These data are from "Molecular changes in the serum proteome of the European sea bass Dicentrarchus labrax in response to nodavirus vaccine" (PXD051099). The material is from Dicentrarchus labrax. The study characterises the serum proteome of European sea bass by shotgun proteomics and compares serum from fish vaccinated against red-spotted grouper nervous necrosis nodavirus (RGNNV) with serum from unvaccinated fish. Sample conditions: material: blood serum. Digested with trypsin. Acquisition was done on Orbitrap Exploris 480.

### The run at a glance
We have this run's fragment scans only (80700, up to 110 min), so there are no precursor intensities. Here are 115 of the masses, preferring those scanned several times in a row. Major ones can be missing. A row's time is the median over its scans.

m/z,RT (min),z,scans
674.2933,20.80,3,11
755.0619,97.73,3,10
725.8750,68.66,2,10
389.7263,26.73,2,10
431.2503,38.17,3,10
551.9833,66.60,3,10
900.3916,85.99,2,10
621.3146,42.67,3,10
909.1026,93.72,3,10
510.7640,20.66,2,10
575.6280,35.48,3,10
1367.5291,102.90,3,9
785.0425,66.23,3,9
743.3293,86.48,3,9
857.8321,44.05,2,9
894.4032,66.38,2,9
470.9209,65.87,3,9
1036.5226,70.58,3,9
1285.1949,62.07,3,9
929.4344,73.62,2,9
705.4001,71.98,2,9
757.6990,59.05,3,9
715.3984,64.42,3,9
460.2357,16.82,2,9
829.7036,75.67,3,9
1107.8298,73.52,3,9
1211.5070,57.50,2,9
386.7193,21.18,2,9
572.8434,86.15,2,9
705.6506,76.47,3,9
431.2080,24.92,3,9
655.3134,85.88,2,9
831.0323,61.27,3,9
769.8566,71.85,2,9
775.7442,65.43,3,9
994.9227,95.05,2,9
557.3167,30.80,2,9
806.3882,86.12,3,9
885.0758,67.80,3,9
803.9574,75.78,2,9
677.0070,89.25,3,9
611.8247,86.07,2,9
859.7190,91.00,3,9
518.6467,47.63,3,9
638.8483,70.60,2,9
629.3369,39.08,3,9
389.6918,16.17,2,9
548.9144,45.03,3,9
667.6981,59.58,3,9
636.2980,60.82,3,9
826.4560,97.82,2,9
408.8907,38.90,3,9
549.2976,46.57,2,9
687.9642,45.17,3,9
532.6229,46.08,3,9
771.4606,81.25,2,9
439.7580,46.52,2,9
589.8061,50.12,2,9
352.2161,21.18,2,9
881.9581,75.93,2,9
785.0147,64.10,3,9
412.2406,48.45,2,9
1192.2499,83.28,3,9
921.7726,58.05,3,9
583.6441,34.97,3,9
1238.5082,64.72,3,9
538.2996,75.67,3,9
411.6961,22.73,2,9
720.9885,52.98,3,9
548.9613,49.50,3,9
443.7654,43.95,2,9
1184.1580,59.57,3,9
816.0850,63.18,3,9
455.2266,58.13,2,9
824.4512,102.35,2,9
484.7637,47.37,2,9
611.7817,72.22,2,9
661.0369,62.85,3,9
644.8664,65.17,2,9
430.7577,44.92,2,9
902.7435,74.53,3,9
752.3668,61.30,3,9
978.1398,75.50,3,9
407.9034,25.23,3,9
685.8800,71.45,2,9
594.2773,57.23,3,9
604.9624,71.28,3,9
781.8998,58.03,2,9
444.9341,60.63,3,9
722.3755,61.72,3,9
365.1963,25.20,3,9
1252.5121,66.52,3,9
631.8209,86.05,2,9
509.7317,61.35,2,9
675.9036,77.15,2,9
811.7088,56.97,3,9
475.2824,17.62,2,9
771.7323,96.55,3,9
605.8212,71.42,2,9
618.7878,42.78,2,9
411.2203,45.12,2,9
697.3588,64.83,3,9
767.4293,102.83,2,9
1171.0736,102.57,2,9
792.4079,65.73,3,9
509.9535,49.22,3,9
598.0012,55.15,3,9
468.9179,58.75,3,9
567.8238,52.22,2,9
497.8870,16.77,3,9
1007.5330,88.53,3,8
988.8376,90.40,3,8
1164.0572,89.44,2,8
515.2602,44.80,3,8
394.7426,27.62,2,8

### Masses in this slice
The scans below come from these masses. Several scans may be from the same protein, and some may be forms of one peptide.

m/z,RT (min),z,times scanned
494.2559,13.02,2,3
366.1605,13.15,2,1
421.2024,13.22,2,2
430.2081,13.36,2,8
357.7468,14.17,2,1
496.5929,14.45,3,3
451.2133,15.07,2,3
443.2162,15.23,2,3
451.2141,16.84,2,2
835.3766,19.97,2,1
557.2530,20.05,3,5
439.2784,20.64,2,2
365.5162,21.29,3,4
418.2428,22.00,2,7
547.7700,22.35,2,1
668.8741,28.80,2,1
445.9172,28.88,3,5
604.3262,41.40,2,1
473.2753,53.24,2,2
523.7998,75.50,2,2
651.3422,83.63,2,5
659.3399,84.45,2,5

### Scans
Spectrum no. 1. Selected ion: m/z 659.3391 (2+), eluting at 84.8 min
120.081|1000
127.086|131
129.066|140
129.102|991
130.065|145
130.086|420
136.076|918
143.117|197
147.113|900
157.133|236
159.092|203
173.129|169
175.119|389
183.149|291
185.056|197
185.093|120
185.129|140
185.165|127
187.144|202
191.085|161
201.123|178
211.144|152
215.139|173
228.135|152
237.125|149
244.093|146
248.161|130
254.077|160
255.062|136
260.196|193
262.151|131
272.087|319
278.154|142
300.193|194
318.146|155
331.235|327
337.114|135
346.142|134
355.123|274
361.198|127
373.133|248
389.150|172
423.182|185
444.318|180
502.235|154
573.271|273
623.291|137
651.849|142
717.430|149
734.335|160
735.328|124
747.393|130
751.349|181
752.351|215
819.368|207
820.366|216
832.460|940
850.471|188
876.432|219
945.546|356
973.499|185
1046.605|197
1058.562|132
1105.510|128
Assignments:
m/z 147.113: y1 +K
m/z 260.196: y2 +I
m/z 331.235: y3 +A
m/z 444.318: y4 +I
m/z 717.430: y6 +C(cam)I
m/z 832.460: y7 +D
m/z 945.546: y8 +I
m/z 1046.605: y9 +T
m/z 272.087: b2 +(ac)-DN
m/z 373.133: b3 +T
m/z 129.102: y1-H2O
m/z 130.086: y1-NH3
m/z 254.077: b2-H2O
m/z 255.062: b2-NH3
m/z 355.123: b3-H2O
m/z 244.093: a2
m/z 389.150: int IDC(cam)
m/z 502.235: int IDC(cam)I
Best hit: (ac)-DNTIDC(cam)IIAIK
Reliability: 0.70

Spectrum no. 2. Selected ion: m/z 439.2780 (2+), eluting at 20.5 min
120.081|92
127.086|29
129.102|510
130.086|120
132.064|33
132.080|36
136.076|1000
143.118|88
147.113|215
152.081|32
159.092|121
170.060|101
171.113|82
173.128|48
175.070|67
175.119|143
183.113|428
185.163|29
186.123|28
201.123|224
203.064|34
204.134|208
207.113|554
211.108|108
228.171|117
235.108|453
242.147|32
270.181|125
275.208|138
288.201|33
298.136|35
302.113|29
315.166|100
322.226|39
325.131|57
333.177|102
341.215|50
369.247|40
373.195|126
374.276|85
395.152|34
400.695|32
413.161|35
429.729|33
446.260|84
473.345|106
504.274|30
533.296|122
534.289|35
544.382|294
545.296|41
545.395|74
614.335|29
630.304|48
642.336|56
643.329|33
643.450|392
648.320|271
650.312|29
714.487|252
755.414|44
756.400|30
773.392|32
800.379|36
Assignments:
m/z 147.113: y1 +K
m/z 275.208: y2 +K
m/z 374.276: y3 +V
m/z 473.345: y4 +V
m/z 544.382: y5 +A
m/z 643.450: y6 +V
m/z 322.226: y6++
m/z 714.487: y7 +A
m/z 235.108: b2 +YA
m/z 129.102: y1-H2O
m/z 130.086: y1-NH3
m/z 207.113: a2
m/z 143.118: int AV-CO
m/z 171.113: int AV
m/z 228.171: int VK
m/z 270.181: int VAV
m/z 369.247: int VAVV
m/z 136.076: Y immonium
Best hit: YAVAVVKK
Reliability: 0.99

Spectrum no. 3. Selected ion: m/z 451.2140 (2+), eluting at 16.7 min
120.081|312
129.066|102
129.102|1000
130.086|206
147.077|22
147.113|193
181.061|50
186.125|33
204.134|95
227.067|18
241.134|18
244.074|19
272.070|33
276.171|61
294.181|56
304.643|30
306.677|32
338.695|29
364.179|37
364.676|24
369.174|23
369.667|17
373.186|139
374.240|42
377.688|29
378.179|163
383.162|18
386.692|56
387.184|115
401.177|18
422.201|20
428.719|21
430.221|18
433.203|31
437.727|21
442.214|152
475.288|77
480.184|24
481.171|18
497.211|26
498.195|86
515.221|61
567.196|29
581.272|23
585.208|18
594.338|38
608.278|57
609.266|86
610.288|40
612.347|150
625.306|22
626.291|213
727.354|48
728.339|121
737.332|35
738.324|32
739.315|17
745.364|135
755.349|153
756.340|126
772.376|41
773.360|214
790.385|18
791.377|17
Assignments:
m/z 147.113: y1 +K
m/z 204.134: y2 +G
m/z 374.240: y4 +GL
m/z 475.288: y5 +T
m/z 612.347: y6 +H
m/z 306.677: y6++
m/z 772.376: y7 +C(cam)
m/z 386.692: y7++
m/z 585.208: b5
m/z 129.102: y1-H2O
m/z 130.086: y1-NH3
m/z 186.125: y2-H2O
m/z 594.338: y6-H2O
m/z 755.349: y7-NH3
m/z 377.688: y7-H2O++
m/z 378.179: y7-NH3++
m/z 272.070: b2-H2O
m/z 567.196: b5-H2O
Best hit: (ac)-SC(cam)HTGLGK
Reliability: 0.90

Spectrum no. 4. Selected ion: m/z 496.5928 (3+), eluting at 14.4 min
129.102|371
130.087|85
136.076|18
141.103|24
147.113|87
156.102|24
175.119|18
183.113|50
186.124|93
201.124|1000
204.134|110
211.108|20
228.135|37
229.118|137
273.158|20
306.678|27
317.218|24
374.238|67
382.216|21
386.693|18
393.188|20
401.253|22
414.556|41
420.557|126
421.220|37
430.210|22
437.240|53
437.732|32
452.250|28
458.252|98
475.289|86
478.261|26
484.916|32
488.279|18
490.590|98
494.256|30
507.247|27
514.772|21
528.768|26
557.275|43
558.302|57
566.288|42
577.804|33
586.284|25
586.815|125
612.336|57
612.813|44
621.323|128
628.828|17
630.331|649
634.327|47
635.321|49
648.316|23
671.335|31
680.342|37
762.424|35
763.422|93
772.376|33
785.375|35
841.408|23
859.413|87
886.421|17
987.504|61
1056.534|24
Against scan 3, the neutral mass is about 586.34 Da heavier. Shared peaks include that scan's y1, y2, y4, y5, y6++, y7 and y7++.
Assignments:
m/z 147.113: y1 +K
m/z 204.134: y2 +G
m/z 317.218: y3 +L
m/z 374.238: y4 +G
m/z 475.289: y5 +T
m/z 306.678: y6++ +H
m/z 772.376: y7 +C(cam)
m/z 386.693: y7++
m/z 859.413: y8 +S
m/z 430.210: y8++
m/z 987.504: y9 +K
m/z 494.256: y9++
m/z 558.302: y10++ +K
m/z 586.815: y11++ +G
m/z 630.331: y12++ +S
m/z 420.557: y12+++
m/z 458.252: y13+++ +L
m/z 229.118: b2 +DL
m/z 507.247: b9++
m/z 586.284: b11++ +TG
m/z 671.335: b13++ +LG
m/z 129.102: y1-H2O
m/z 130.087: y1-NH3
m/z 186.124: y2-H2O
m/z 841.408: y8-H2O
m/z 577.804: y11-H2O++
m/z 621.323: y12-H2O++
m/z 211.108: b2-H2O
m/z 201.124: a2
m/z 490.590: parent-H2O+++
m/z 228.135: int GLG
m/z 273.158: int SGK
m/z 401.253: int SGKK
Best hit: DLSGKKSC(cam)HTGLGK
Reliability: 0.99

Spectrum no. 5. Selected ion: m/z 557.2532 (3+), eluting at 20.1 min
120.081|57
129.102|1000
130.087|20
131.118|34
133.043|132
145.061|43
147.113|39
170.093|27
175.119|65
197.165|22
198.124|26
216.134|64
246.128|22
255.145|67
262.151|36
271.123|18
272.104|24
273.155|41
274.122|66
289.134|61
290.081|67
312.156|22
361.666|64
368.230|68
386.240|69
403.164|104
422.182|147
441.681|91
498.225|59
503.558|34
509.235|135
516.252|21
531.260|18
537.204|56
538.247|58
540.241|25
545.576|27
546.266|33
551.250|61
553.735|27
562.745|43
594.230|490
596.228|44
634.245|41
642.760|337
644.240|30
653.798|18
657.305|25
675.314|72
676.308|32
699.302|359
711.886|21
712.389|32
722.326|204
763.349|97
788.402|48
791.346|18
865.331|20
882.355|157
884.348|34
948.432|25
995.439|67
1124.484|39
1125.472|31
Assignments:
m/z 175.119: y1 +R
m/z 262.151: y2 +S
m/z 422.182: y3 +C(cam)
m/z 537.204: y4 +D
m/z 594.230: y5 +G
m/z 722.326: y6 +K
m/z 361.666: y6++
m/z 882.355: y7 +C(cam)
m/z 441.681: y7++
m/z 995.439: y8 +L
m/z 498.225: y8++
m/z 1124.484: y9 +E
m/z 562.745: y9++
m/z 642.760: y10++ +C(cam)
m/z 699.302: y11++ +L
m/z 763.349: y12++ +K
m/z 509.235: y12+++
m/z 538.247: y13+++ +S
m/z 145.061: b2 +GS
m/z 273.155: b3 +K
m/z 386.240: b4 +L
m/z 546.266: b5 +C(cam)
m/z 675.314: b6 +E
m/z 788.402: b7 +L
m/z 948.432: b8 +C(cam)
m/z 865.331: y7-NH3
m/z 553.735: y9-H2O++
m/z 634.245: y10-NH3++
m/z 255.145: b3-H2O
m/z 368.230: b4-H2O
m/z 657.305: b6-H2O
m/z 551.250: parent-H2O+++
m/z 198.124: int SK-H2O
m/z 216.134: int SK
m/z 246.128: int LC(cam)-CO
m/z 274.122: int LC(cam)
m/z 289.134: int C(cam)K
m/z 290.081: int C(cam)E
m/z 403.164: int LC(cam)E
m/z 516.252: int LC(cam)EL
m/z 531.260: int KLC(cam)E
m/z 133.043: C(cam) immonium
Best hit: GSKLC(cam)ELC(cam)KGDC(cam)SR
Reliability: 0.99

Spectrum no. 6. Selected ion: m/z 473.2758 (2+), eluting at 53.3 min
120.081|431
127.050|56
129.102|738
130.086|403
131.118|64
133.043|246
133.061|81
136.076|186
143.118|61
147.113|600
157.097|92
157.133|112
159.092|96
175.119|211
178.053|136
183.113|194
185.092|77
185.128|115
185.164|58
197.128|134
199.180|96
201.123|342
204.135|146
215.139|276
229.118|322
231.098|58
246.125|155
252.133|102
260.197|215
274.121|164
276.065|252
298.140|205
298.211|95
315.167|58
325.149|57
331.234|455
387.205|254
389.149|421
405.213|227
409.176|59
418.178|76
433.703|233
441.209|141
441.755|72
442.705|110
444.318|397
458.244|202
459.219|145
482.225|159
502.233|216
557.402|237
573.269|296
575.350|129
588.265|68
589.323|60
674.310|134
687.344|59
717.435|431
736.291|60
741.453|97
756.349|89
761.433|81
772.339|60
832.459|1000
Assignments:
m/z 147.113: y1 +K
m/z 260.197: y2 +I
m/z 331.234: y3 +A
m/z 444.318: y4 +I
m/z 557.402: y5 +I
m/z 717.435: y6 +C(cam)
m/z 832.459: y7 +D
m/z 229.118: b2 +ID
m/z 389.149: b3 +C(cam)
m/z 502.233: b4 +I
m/z 129.102: y1-H2O
m/z 130.086: y1-NH3
m/z 201.123: a2
m/z 298.211: int IIA
m/z 387.205: int C(cam)II
m/z 458.244: int C(cam)IIA
m/z 133.043: C(cam) immonium
Best hit: IDC(cam)IIAIK
Reliability: 0.99

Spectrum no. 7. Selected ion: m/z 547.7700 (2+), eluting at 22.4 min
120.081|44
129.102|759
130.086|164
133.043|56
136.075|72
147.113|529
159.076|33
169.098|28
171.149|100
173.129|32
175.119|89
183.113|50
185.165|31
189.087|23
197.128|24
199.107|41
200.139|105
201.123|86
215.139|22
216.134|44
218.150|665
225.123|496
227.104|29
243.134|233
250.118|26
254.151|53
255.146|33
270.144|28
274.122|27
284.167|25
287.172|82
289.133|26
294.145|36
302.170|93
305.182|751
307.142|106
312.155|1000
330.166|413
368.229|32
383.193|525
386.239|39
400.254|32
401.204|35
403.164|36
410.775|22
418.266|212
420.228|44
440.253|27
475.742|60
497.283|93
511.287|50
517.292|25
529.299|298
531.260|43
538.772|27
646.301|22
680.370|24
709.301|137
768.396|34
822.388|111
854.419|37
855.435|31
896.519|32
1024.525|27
Compared with scan 5, the neutral mass is about 575.21 Da lighter. The peaks in common include scan 5's b4. Shifted by that mass, divided by the ion's charge: scan 5's y6 to 147.113 (y1 here), y7 to 307.142 (y2 here), y8 to 420.228 (y3 here), y12++ to 475.742 (y7++ here).
Assignments:
m/z 147.113: y1 +K
m/z 307.142: y2 +C(cam)
m/z 420.228: y3 +L
m/z 709.301: y5 +C(cam)E
m/z 822.388: y6 +L
m/z 475.742: y7++ +K
m/z 386.239: b4
m/z 129.102: y1-H2O
m/z 130.086: y1-NH3
m/z 289.133: y2-H2O
m/z 531.260: y4-H2O
m/z 255.146: b3-H2O
m/z 368.229: b4-H2O
m/z 538.772: parent-H2O++
m/z 133.043: C(cam) immonium
Best hit: GSKLC(cam)ELC(cam)K
Reliability: 0.99

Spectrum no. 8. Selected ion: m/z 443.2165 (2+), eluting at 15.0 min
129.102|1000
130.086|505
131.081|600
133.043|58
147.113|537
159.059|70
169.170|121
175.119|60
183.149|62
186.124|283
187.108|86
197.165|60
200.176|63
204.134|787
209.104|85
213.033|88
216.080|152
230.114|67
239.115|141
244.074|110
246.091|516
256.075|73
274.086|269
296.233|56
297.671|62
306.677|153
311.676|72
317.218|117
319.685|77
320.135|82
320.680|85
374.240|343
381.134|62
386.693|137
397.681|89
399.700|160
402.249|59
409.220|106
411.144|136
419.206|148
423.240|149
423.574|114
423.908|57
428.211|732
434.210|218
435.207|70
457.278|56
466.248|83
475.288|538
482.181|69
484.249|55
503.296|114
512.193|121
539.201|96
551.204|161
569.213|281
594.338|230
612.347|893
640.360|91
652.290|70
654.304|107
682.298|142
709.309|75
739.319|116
Against scan 3, the neutral mass is about 16.00 Da lighter. The peaks in common include scan 3's y1, y2, y4, y5, y6, y6++ and y7++. Shifted by that mass: scan 3's b5 to 569.213.
Assignments:
m/z 147.113: y1 +K
m/z 204.134: y2 +G
m/z 317.218: y3 +L
m/z 374.240: y4 +G
m/z 475.288: y5 +T
m/z 612.347: y6 +H
m/z 306.677: y6++
m/z 386.693: y7++ +C(cam)
m/z 274.086: b2 +(+26)-SC(cam)
m/z 411.144: b3 +H
m/z 512.193: b4 +T
m/z 569.213: b5 +G
m/z 682.298: b6 +L
m/z 739.319: b7 +G
m/z 129.102: y1-H2O
m/z 130.086: y1-NH3
m/z 186.124: y2-H2O
m/z 187.108: y2-NH3
m/z 457.278: y5-H2O
m/z 594.338: y6-H2O
m/z 297.671: y6-H2O++
m/z 256.075: b2-H2O
m/z 551.204: b5-H2O
m/z 246.091: a2
m/z 654.304: a6
m/z 434.210: parent-H2O++
m/z 239.115: int HT
m/z 409.220: int HTGL
m/z 133.043: C(cam) immonium
Best hit: (+26)-SC(cam)HTGLGK
Reliability: 0.90

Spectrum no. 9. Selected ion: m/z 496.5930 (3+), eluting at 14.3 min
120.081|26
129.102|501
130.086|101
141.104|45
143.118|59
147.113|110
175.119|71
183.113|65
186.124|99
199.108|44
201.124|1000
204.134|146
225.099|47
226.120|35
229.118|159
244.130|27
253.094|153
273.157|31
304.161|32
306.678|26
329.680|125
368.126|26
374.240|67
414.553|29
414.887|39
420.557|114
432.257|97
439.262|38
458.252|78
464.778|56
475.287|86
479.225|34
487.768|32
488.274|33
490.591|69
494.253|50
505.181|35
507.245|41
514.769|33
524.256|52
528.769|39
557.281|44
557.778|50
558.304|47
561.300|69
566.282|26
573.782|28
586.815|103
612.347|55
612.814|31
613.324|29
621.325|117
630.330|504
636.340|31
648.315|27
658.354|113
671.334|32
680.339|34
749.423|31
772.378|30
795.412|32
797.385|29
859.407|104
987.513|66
Same precursor as scan 4 and at about the same time. Shared peaks include that scan's y8, y9, y9++, y10++, y11++, y12++, y12+++ and y13+++.
Assignments:
m/z 147.113: y1 +K
m/z 204.134: y2 +G
m/z 374.240: y4 +GL
m/z 475.287: y5 +T
m/z 612.347: y6 +H
m/z 306.678: y6++
m/z 772.378: y7 +C(cam)
m/z 859.407: y8 +S
m/z 987.513: y9 +K
m/z 494.253: y9++
m/z 558.304: y10++ +K
m/z 586.815: y11++ +G
m/z 630.330: y12++ +S
m/z 420.557: y12+++
m/z 458.252: y13+++ +L
m/z 229.118: b2 +DL
m/z 507.245: b9++
m/z 671.334: b13++
m/z 129.102: y1-H2O
m/z 130.086: y1-NH3
m/z 186.124: y2-H2O
m/z 621.325: y12-H2O++
m/z 201.124: a2
m/z 490.591: parent-H2O+++
m/z 273.157: int SGK
Best hit: DLSGKKSC(cam)HTGLGK
Reliability: 0.99

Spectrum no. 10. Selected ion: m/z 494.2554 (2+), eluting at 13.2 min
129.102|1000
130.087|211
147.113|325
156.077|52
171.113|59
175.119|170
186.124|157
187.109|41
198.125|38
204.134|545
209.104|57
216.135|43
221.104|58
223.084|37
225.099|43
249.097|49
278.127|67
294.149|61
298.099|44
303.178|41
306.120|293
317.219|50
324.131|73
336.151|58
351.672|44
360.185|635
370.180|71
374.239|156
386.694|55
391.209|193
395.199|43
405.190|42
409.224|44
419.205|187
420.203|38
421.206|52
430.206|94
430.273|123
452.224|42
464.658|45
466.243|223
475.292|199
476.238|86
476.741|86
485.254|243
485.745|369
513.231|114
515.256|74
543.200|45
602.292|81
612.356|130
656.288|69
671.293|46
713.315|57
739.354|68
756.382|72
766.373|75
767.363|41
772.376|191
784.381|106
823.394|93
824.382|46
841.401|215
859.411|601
Compared with scan 4, this peptide measures about 500.26 Da lighter. The peaks in common include scan 4's y2, y3, y4, y5, y7, y7++, y8 and y8++. Moved by the same mass, divided by the ion's charge: scan 4's b11++ to 336.151 (b6++ here), b13++ to 421.206 (b8++ here).
Assignments:
m/z 147.113: y1 +K
m/z 204.134: y2 +G
m/z 317.219: y3 +L
m/z 374.239: y4 +G
m/z 475.292: y5 +T
m/z 612.356: y6 +H
m/z 772.376: y7 +C(cam)
m/z 386.694: y7++
m/z 859.411: y8 +S
m/z 430.206: y8++
m/z 216.135: b2 +KS
m/z 513.231: b4 +C(cam)H
m/z 671.293: b6 +TG
m/z 336.151: b6++
m/z 784.381: b7 +L
m/z 841.401: b8 +G
m/z 421.206: b8++
m/z 129.102: y1-H2O
m/z 130.087: y1-NH3
m/z 186.124: y2-H2O
m/z 187.109: y2-NH3
m/z 198.125: b2-H2O
m/z 766.373: b7-H2O
m/z 767.363: b7-NH3
m/z 823.394: b8-H2O
m/z 824.382: b8-NH3
m/z 756.382: a7
m/z 485.254: parent-H2O++
m/z 485.745: parent-NH3++
m/z 171.113: int GL
m/z 298.099: int C(cam)H
m/z 409.224: int HTGL
Best hit: KSC(cam)HTGLGK
Reliability: 0.99

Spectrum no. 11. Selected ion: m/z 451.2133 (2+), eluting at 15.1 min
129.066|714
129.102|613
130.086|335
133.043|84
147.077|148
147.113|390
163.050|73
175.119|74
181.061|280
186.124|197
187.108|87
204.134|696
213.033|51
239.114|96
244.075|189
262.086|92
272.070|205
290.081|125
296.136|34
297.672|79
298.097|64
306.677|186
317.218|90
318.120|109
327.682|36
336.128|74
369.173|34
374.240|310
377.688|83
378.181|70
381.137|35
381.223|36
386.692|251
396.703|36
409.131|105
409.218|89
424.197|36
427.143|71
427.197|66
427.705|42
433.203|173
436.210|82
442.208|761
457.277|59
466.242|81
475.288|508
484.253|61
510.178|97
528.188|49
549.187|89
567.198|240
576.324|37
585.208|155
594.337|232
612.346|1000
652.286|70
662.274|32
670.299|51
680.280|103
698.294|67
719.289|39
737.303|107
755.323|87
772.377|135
The same precursor as scan 3, but 2 min earlier. The peaks in common include scan 3's y1, y2, y4, y5, y6, y6++, y7 and y7++.
Assignments:
m/z 147.113: y1 +K
m/z 204.134: y2 +G
m/z 317.218: y3 +L
m/z 374.240: y4 +G
m/z 475.288: y5 +T
m/z 612.346: y6 +H
m/z 306.677: y6++
m/z 772.377: y7 +C(cam)
m/z 386.692: y7++
m/z 290.081: b2 +(ac)-SC(cam)
m/z 427.143: b3 +H
m/z 528.188: b4 +T
m/z 585.208: b5 +G
m/z 698.294: b6 +L
m/z 129.102: y1-H2O
m/z 130.086: y1-NH3
m/z 186.124: y2-H2O
m/z 187.108: y2-NH3
m/z 457.277: y5-H2O
m/z 594.337: y6-H2O
m/z 297.672: y6-H2O++
m/z 377.688: y7-H2O++
m/z 378.181: y7-NH3++
m/z 272.070: b2-H2O
m/z 409.131: b3-H2O
m/z 510.178: b4-H2O
m/z 567.198: b5-H2O
m/z 680.280: b6-H2O
m/z 737.303: b7-H2O
m/z 262.086: a2
m/z 670.299: a6
m/z 442.208: parent-H2O++
m/z 239.114: int HT
m/z 296.136: int HTG
m/z 298.097: int C(cam)H
m/z 409.218: int HTGL
m/z 133.043: C(cam) immonium
Best hit: (ac)-SC(cam)HTGLGK
Reliability: 0.90

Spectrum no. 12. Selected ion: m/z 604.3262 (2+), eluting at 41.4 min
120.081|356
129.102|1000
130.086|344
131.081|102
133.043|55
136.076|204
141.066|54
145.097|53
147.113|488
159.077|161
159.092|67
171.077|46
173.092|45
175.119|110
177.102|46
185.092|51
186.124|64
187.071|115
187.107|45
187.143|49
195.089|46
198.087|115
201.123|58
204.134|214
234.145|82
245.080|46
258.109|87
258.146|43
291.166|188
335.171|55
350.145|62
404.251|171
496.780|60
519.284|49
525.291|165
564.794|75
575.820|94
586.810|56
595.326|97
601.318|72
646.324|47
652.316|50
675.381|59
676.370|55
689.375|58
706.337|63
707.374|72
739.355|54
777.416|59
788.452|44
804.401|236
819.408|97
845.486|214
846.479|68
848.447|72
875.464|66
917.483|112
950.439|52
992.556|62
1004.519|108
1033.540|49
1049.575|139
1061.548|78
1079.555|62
Assignments:
m/z 147.113: y1 +K
m/z 204.134: y2 +G
m/z 291.166: y3 +S
m/z 404.251: y4 +L
m/z 519.284: y5 +D
m/z 675.381: y6 +R
m/z 845.486: y8 +GI
m/z 992.556: y9 +F
m/z 496.780: y9++
m/z 1049.575: y10 +G
m/z 525.291: y10++
m/z 575.820: y11++ +T
m/z 159.077: b2 +GT
m/z 689.375: b7
m/z 804.401: b8 +D
m/z 917.483: b9 +L
m/z 1004.519: b10 +S
m/z 1061.548: b11 +G
m/z 129.102: y1-H2O
m/z 130.086: y1-NH3
m/z 186.124: y2-H2O
m/z 187.107: y2-NH3
m/z 141.066: b2-H2O
m/z 198.087: b3-H2O
m/z 131.081: a2
m/z 1033.540: a11
m/z 595.326: parent-H2O++
m/z 201.123: int LS
m/z 258.146: int LSG
m/z 120.081: F immonium
Best hit: GTGFGIRDLSGK
Reliability: 0.99

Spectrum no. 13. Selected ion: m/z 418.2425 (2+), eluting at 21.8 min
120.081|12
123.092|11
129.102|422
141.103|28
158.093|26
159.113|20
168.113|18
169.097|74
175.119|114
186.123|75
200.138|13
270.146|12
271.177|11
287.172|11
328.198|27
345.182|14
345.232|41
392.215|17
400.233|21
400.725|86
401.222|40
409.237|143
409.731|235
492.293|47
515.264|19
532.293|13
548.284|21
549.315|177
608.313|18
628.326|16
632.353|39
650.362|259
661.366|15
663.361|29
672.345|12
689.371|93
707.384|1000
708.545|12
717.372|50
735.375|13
Assignments:
m/z 175.119: y1 +R
m/z 492.293: y4 +FGI
m/z 549.315: y5 +G
m/z 650.362: y6 +T
m/z 707.384: y7 +G
m/z 186.123: b2 +KG
m/z 287.172: b3 +T
m/z 548.284: b6 +GFG
m/z 661.366: b7 +I
m/z 158.093: y1-NH3
m/z 271.177: y2-NH3
m/z 328.198: y3-NH3
m/z 532.293: y5-NH3
m/z 632.353: y6-H2O
m/z 689.371: y7-H2O
m/z 168.113: b2-H2O
m/z 169.097: b2-NH3
m/z 270.146: b3-NH3
m/z 409.237: parent-H2O++
m/z 409.731: parent-NH3++
m/z 120.081: F immonium
Best hit: KGTGFGIR
Reliability: 0.99

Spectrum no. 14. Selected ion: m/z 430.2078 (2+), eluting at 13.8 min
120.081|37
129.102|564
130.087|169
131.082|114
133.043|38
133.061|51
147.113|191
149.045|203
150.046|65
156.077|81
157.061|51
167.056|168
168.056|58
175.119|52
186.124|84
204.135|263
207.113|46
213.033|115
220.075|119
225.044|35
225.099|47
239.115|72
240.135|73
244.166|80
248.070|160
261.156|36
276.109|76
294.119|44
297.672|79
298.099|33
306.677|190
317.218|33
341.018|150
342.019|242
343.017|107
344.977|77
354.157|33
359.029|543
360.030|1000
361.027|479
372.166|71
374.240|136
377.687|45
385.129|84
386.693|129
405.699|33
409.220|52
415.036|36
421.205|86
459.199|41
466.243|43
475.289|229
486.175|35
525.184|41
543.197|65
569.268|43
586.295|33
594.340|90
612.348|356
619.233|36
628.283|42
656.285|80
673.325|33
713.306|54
Relative to scan 8, the neutral mass is about 26.02 Da lighter. Recurring here: that scan's y1, y2, y3, y4, y5, y6, y6++ and y7++. Moved by the same mass: that scan's b2 to 248.070, b3 to 385.129, b4 to 486.175, b5 to 543.197, b6 to 656.285.
Assignments:
m/z 147.113: y1 +K
m/z 204.135: y2 +G
m/z 317.218: y3 +L
m/z 374.240: y4 +G
m/z 475.289: y5 +T
m/z 612.348: y6 +H
m/z 306.677: y6++
m/z 386.693: y7++ +C(cam)
m/z 248.070: b2 +SC(cam)
m/z 385.129: b3 +H
m/z 486.175: b4 +T
m/z 543.197: b5 +G
m/z 656.285: b6 +L
m/z 713.306: b7 +G
m/z 129.102: y1-H2O
m/z 130.087: y1-NH3
m/z 186.124: y2-H2O
m/z 594.340: y6-H2O
m/z 297.672: y6-H2O++
m/z 377.687: y7-H2O++
m/z 525.184: b5-H2O
m/z 220.075: a2
m/z 421.205: parent-H2O++
m/z 409.220: int HTGL
m/z 133.043: C(cam) immonium
Best hit: SC(cam)HTGLGK
Reliability: 0.99

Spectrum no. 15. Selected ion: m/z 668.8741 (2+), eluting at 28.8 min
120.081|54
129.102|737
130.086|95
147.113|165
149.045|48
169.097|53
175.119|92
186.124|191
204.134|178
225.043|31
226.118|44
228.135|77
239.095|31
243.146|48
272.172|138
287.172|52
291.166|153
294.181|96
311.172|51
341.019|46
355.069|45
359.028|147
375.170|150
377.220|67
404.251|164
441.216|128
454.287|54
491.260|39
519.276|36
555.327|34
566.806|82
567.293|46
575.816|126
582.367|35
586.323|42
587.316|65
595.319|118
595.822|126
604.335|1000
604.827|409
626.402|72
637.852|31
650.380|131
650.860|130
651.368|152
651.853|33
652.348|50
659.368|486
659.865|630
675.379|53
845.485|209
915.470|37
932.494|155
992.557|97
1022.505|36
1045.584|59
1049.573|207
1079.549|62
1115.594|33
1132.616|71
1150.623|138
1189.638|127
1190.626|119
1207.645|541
Assignments:
m/z 147.113: y1 +K
m/z 204.134: y2 +G
m/z 291.166: y3 +S
m/z 404.251: y4 +L
m/z 519.276: y5 +D
m/z 675.379: y6 +R
m/z 845.485: y8 +GI
m/z 992.557: y9 +F
m/z 1049.573: y10 +G
m/z 1150.623: y11 +T
m/z 575.816: y11++
m/z 1207.645: y12 +G
m/z 186.124: b2 +KG
m/z 287.172: b3 +T
m/z 491.260: b5 +GF
m/z 932.494: b9
m/z 1045.584: b10 +L
m/z 1132.616: b11 +S
m/z 566.806: b11++
m/z 1189.638: b12 +G
m/z 595.319: b12++
m/z 129.102: y1-H2O
m/z 130.086: y1-NH3
m/z 1190.626: y12-NH3
m/z 169.097: b2-NH3
m/z 915.470: b9-NH3
m/z 1115.594: b11-NH3
m/z 586.323: b12-H2O++
m/z 659.368: parent-H2O++
m/z 659.865: parent-NH3++
m/z 120.081: F immonium
m/z 595.822: b12++ iso1
Best hit: KGTGFGIRDLSGK picked at isotope +1
Reliability: 0.99

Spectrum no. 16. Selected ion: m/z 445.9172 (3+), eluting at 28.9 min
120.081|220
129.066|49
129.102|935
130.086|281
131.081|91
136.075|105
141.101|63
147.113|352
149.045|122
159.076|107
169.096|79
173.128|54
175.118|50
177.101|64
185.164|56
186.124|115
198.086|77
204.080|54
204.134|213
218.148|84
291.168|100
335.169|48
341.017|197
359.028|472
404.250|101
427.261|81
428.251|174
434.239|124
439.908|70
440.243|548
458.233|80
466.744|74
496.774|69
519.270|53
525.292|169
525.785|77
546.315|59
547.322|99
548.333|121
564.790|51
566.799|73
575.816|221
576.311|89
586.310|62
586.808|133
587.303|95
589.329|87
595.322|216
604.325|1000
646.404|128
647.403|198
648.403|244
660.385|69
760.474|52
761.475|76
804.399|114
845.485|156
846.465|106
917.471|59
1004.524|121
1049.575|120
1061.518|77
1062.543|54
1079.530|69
Against scan 12, the neutral mass is about 128.09 Da heavier. Shared peaks include that scan's y2, y3, y4, y8, y9++, y10, y10++ and y11++.
Assignments:
m/z 147.113: y1 +K
m/z 204.134: y2 +G
m/z 291.168: y3 +S
m/z 404.250: y4 +L
m/z 519.270: y5 +D
m/z 845.485: y8 +GIR
m/z 496.774: y9++ +F
m/z 1049.575: y10 +G
m/z 525.292: y10++
m/z 575.816: y11++ +T
m/z 604.325: y12++ +G
m/z 186.124: b2 +KG
m/z 466.744: b9++
m/z 595.322: b12++ +LSG
m/z 129.102: y1-H2O
m/z 130.086: y1-NH3
m/z 169.096: b2-NH3
m/z 458.233: b9-NH3++
m/z 586.310: b12-H2O++
m/z 586.808: b12-NH3++
m/z 439.908: parent-H2O+++
m/z 440.243: parent-NH3+++
m/z 131.081: int GT-CO
m/z 159.076: int GT
m/z 120.081: F immonium
Best hit: KGTGFGIRDLSGK
Reliability: 0.99

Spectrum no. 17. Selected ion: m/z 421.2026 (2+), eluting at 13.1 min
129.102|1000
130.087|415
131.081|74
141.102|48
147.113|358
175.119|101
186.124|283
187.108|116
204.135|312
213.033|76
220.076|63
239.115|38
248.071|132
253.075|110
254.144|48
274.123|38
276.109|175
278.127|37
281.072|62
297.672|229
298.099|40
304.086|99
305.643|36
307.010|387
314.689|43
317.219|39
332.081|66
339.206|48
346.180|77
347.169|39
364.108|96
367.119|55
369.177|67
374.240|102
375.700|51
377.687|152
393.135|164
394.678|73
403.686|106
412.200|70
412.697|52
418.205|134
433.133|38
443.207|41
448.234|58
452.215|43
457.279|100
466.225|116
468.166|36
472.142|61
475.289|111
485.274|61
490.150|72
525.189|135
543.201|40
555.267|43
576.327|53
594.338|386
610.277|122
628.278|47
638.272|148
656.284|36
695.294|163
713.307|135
Compared with scan 14, this peptide measures about 18.01 Da lighter. The peaks in common include scan 14's b2, y1, y2, y3 and y4. Shifted by that mass: that scan's b4 to 468.166, b5 to 525.189, b6 to 638.272, b7 to 695.294, y5 to 457.279.
Assignments:
m/z 147.113: y1 +K
m/z 204.135: y2 +G
m/z 317.219: y3 +L
m/z 374.240: y4 +G
m/z 457.279: y5 +T(-h2o)
m/z 594.338: y6 +H
m/z 297.672: y6++
m/z 377.687: y7++ +C(cam)
m/z 248.071: b2 +SC(cam)
m/z 468.166: b4 +HT(-h2o)
m/z 525.189: b5 +G
m/z 638.272: b6 +L
m/z 695.294: b7 +G
m/z 129.102: y1-H2O
m/z 130.087: y1-NH3
m/z 186.124: y2-H2O
m/z 187.108: y2-NH3
m/z 576.327: y6-H2O
m/z 369.177: y7-NH3++
m/z 367.119: b3-H2O
m/z 220.076: a2
m/z 610.277: a6
m/z 412.200: parent-H2O++
m/z 278.127: int HT(-h2o)G
m/z 298.099: int C(cam)H
Best hit: SC(cam)HT(-h2o)GLGK
Reliability: 0.70

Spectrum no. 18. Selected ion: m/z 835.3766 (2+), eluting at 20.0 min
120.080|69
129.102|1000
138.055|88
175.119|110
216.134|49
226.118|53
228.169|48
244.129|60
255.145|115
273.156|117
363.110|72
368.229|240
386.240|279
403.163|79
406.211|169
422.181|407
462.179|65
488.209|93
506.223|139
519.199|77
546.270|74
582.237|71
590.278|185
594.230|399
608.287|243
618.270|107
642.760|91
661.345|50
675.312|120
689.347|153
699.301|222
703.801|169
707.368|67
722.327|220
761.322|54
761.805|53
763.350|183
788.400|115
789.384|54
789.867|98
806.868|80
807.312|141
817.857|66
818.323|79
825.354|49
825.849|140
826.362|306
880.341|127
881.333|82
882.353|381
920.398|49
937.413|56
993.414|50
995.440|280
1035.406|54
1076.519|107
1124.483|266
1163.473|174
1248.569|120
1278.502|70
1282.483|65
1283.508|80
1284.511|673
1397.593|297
The same neutral mass as scan 5, in a different charge state and at about the same time. Shared peaks include scan 5's y5, y6, y7, y8, y9, y10++, y11++ and y12++.
Assignments:
m/z 175.119: y1 +R
m/z 422.181: y3 +C(cam)S
m/z 594.230: y5 +GD
m/z 722.327: y6 +K
m/z 882.353: y7 +C(cam)
m/z 995.440: y8 +L
m/z 1124.483: y9 +E
m/z 1284.511: y10 +C(cam)
m/z 642.760: y10++
m/z 1397.593: y11 +L
m/z 699.301: y11++
m/z 763.350: y12++ +K
m/z 806.868: y13++ +S
m/z 273.156: b3 +GSK
m/z 386.240: b4 +L
m/z 546.270: b5 +C(cam)
m/z 675.312: b6 +E
m/z 788.400: b7 +L
m/z 1076.519: b9 +C(cam)K
m/z 1248.569: b11 +GD
m/z 519.199: y4-H2O
m/z 255.145: b3-H2O
m/z 368.229: b4-H2O
m/z 216.134: int SK
m/z 403.163: int LC(cam)E
Best hit: GSKLC(cam)ELC(cam)KGDC(cam)SR
Reliability: 0.99

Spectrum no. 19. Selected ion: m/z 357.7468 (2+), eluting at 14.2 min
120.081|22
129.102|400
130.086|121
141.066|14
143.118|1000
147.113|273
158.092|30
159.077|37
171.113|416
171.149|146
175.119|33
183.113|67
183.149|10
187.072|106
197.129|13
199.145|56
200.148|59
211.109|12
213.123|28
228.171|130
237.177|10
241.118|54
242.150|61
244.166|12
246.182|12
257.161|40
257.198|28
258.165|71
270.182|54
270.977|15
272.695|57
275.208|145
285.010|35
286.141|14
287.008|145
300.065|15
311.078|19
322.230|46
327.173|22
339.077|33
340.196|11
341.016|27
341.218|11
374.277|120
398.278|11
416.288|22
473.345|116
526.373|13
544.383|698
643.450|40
Relative to scan 2, this peptide measures about 163.06 Da lighter. The peaks in common include that scan's y1, y2, y3, y4, y5, y6 and y6++.
Assignments:
m/z 147.113: y1 +K
m/z 275.208: y2 +K
m/z 374.277: y3 +V
m/z 473.345: y4 +V
m/z 237.177: y4++
m/z 544.383: y5 +A
m/z 272.695: y5++
m/z 643.450: y6 +V
m/z 322.230: y6++
m/z 171.113: b2 +AV
m/z 242.150: b3 +A
m/z 341.218: b4 +V
m/z 129.102: y1-H2O
m/z 130.086: y1-NH3
m/z 257.198: y2-H2O
m/z 143.118: a2
m/z 171.149: int VV-CO
m/z 199.145: int VV
m/z 228.171: int VK
m/z 270.182: int VAV
m/z 398.278: int AVVK
Best hit: AVAVVKK
Reliability: 0.99

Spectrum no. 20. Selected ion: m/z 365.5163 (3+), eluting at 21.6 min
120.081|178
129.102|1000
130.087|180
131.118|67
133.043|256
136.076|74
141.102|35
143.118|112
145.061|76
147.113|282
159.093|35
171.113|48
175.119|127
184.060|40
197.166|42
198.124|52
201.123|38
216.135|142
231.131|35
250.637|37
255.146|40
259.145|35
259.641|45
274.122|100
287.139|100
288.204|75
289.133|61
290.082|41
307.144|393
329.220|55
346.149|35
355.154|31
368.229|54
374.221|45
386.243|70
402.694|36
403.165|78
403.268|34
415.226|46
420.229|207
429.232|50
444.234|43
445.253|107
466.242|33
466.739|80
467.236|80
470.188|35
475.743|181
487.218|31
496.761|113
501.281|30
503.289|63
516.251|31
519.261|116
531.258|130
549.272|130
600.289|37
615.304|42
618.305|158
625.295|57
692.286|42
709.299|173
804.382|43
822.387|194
Same neutral mass as scan 7, in a different charge state. Shared peaks include scan 7's b4, y1, y2, y3, y5, y6 and y7++.
Assignments:
m/z 147.113: y1 +K
m/z 307.144: y2 +C(cam)
m/z 420.229: y3 +L
m/z 549.272: y4 +E
m/z 709.299: y5 +C(cam)
m/z 355.154: y5++
m/z 822.387: y6 +L
m/z 475.743: y7++ +K
m/z 519.261: y8++ +S
m/z 145.061: b2 +GS
m/z 386.243: b4 +KL
m/z 129.102: y1-H2O
m/z 130.087: y1-NH3
m/z 289.133: y2-H2O
m/z 531.258: y4-H2O
m/z 346.149: y5-H2O++
m/z 804.382: y6-H2O
m/z 402.694: y6-H2O++
m/z 466.739: y7-H2O++
m/z 467.236: y7-NH3++
m/z 255.146: b3-H2O
m/z 368.229: b4-H2O
m/z 329.220: int SKL
m/z 403.165: int LC(cam)E
m/z 516.251: int LC(cam)EL
m/z 133.043: C(cam) immonium
Best hit: GSKLC(cam)ELC(cam)K
Reliability: 0.99

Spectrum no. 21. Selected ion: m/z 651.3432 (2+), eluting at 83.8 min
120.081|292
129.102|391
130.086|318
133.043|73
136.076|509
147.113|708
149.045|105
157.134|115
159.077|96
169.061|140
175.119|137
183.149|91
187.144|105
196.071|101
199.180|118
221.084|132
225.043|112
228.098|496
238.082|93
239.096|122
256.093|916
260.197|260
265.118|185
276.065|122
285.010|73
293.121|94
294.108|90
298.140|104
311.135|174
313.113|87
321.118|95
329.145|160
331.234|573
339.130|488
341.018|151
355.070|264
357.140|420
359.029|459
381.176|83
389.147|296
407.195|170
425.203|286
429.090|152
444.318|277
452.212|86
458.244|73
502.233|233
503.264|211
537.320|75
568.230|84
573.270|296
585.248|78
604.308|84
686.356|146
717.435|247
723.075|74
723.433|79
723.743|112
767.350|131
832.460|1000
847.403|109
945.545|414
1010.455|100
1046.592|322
Against scan 6, the neutral mass is about 356.13 Da heavier. Shared peaks include scan 6's y1, y2, y3, y4, y6 and y7. Moved by the same mass: that scan's b2 to 585.248 (b5 here).
Assignments:
m/z 147.113: y1 +K
m/z 260.197: y2 +I
m/z 331.234: y3 +A
m/z 444.318: y4 +I
m/z 717.435: y6 +C(cam)I
m/z 832.460: y7 +D
m/z 945.545: y8 +I
m/z 1046.592: y9 +T
m/z 256.093: b2 +(+26)-DN
m/z 357.140: b3 +T
m/z 585.248: b5 +ID
m/z 129.102: y1-H2O
m/z 130.086: y1-NH3
m/z 238.082: b2-H2O
m/z 339.130: b3-H2O
m/z 452.212: b4-H2O
m/z 568.230: b5-NH3
m/z 228.098: a2
m/z 329.145: a3
m/z 276.065: int DC(cam)
m/z 389.147: int IDC(cam)
m/z 458.244: int C(cam)IIA
m/z 502.233: int IDC(cam)I
m/z 133.043: C(cam) immonium
Best hit: (+26)-DNTIDC(cam)IIAIK
Reliability: 0.85

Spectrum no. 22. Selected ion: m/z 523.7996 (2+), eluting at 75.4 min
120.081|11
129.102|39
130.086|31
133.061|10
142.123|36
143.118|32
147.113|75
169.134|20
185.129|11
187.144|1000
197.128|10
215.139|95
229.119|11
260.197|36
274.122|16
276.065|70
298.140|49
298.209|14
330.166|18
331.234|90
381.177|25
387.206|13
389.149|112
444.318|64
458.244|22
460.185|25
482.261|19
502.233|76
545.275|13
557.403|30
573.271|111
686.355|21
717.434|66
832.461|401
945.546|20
Compared with scan 6, the neutral mass is about 101.05 Da heavier. Recurring here: that scan's y1, y2, y3, y4, y5, y6 and y7. Moved by the same mass: scan 6's b2 to 330.166 (b3 here).
Assignments:
m/z 147.113: y1 +K
m/z 260.197: y2 +I
m/z 331.234: y3 +A
m/z 444.318: y4 +I
m/z 557.403: y5 +I
m/z 717.434: y6 +C(cam)
m/z 832.461: y7 +D
m/z 945.546: y8 +I
m/z 215.139: b2 +TI
m/z 330.166: b3 +D
m/z 129.102: y1-H2O
m/z 130.086: y1-NH3
m/z 197.128: b2-H2O
m/z 187.144: a2
m/z 185.129: int IA
m/z 229.119: int ID
m/z 274.122: int C(cam)I
m/z 276.065: int DC(cam)
m/z 387.206: int C(cam)II
m/z 389.149: int IDC(cam)
m/z 458.244: int C(cam)IIA
m/z 502.233: int IDC(cam)I
Best hit: TIDC(cam)IIAIK
Reliability: 0.99

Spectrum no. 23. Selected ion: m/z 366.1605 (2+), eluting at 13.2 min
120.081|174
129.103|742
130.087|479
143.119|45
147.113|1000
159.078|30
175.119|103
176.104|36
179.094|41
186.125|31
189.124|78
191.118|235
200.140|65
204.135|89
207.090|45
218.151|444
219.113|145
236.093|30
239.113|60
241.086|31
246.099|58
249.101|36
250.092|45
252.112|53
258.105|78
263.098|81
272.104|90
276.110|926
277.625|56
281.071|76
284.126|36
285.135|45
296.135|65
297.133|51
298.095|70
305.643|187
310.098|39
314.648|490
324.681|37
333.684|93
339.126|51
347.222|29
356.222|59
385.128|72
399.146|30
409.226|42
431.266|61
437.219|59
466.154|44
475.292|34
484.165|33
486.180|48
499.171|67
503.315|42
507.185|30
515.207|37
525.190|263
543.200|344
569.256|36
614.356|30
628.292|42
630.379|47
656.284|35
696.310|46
Assignments: none
Best hit: no peptide assigned

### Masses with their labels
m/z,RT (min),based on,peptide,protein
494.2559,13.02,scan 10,KSC(cam)HTGLGK,Serotransferrin (A0A8C4EEN9)
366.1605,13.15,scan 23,unknown,-
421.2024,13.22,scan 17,SC(cam)HT(-h2o)GLGK (uncertain),"Serotransferrin (A0A8C4EEN9), if the peptide is right"
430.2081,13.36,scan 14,SC(cam)HTGLGK,Serotransferrin (A0A8C4EEN9)
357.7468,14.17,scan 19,AVAVVKK,Serotransferrin (A0A8C4EEN9)
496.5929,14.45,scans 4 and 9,DLSGKKSC(cam)HTGLGK,Serotransferrin (A0A8C4EEN9)
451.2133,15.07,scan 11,(ac)-SC(cam)HTGLGK,Serotransferrin (A0A8C4EEN9)
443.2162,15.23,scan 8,(+26)-SC(cam)HTGLGK,Serotransferrin (A0A8C4EEN9)
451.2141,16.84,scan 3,(ac)-SC(cam)HTGLGK,Serotransferrin (A0A8C4EEN9)
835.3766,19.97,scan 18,GSKLC(cam)ELC(cam)KGDC(cam)SR,Serotransferrin (A0A8C4EEN9)
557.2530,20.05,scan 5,GSKLC(cam)ELC(cam)KGDC(cam)SR,Serotransferrin (A0A8C4EEN9)
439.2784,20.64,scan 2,YAVAVVKK,Serotransferrin (A0A8C4EEN9)
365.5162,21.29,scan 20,GSKLC(cam)ELC(cam)K,Serotransferrin (A0A8C4EEN9)
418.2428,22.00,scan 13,KGTGFGIR,Serotransferrin (A0A8C4EEN9)
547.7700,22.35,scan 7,GSKLC(cam)ELC(cam)K,Serotransferrin (A0A8C4EEN9)
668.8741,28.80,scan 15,KGTGFGIRDLSGK picked at isotope +1,Serotransferrin (A0A8C4EEN9)
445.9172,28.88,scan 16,KGTGFGIRDLSGK,Serotransferrin (A0A8C4EEN9)
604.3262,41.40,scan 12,GTGFGIRDLSGK,Serotransferrin (A0A8C4EEN9)
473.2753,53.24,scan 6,IDC(cam)IIAIK,Serotransferrin (A0A8C4EEN9)
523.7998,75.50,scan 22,TIDC(cam)IIAIK,Serotransferrin (A0A8C4EEN9)
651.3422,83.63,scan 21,(+26)-DNTIDC(cam)IIAIK,Serotransferrin (A0A8C4EEN9)
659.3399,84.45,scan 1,(ac)-DNTIDC(cam)IIAIK (uncertain),"Serotransferrin (A0A8C4EEN9), if the peptide is right"

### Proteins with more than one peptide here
- Scans 2, 3, 4, 5, 6, 7, 8, 9, 10, 11, 12, 13, 14, 15, 16, 18, 19, 20, 21 and 22: 13 peptides of Serotransferrin (A0A8C4EEN9). These scans cover residues 53-63, 105-133 and 179-192 of its 685 residues. Scans 1 and 17 may belong here too.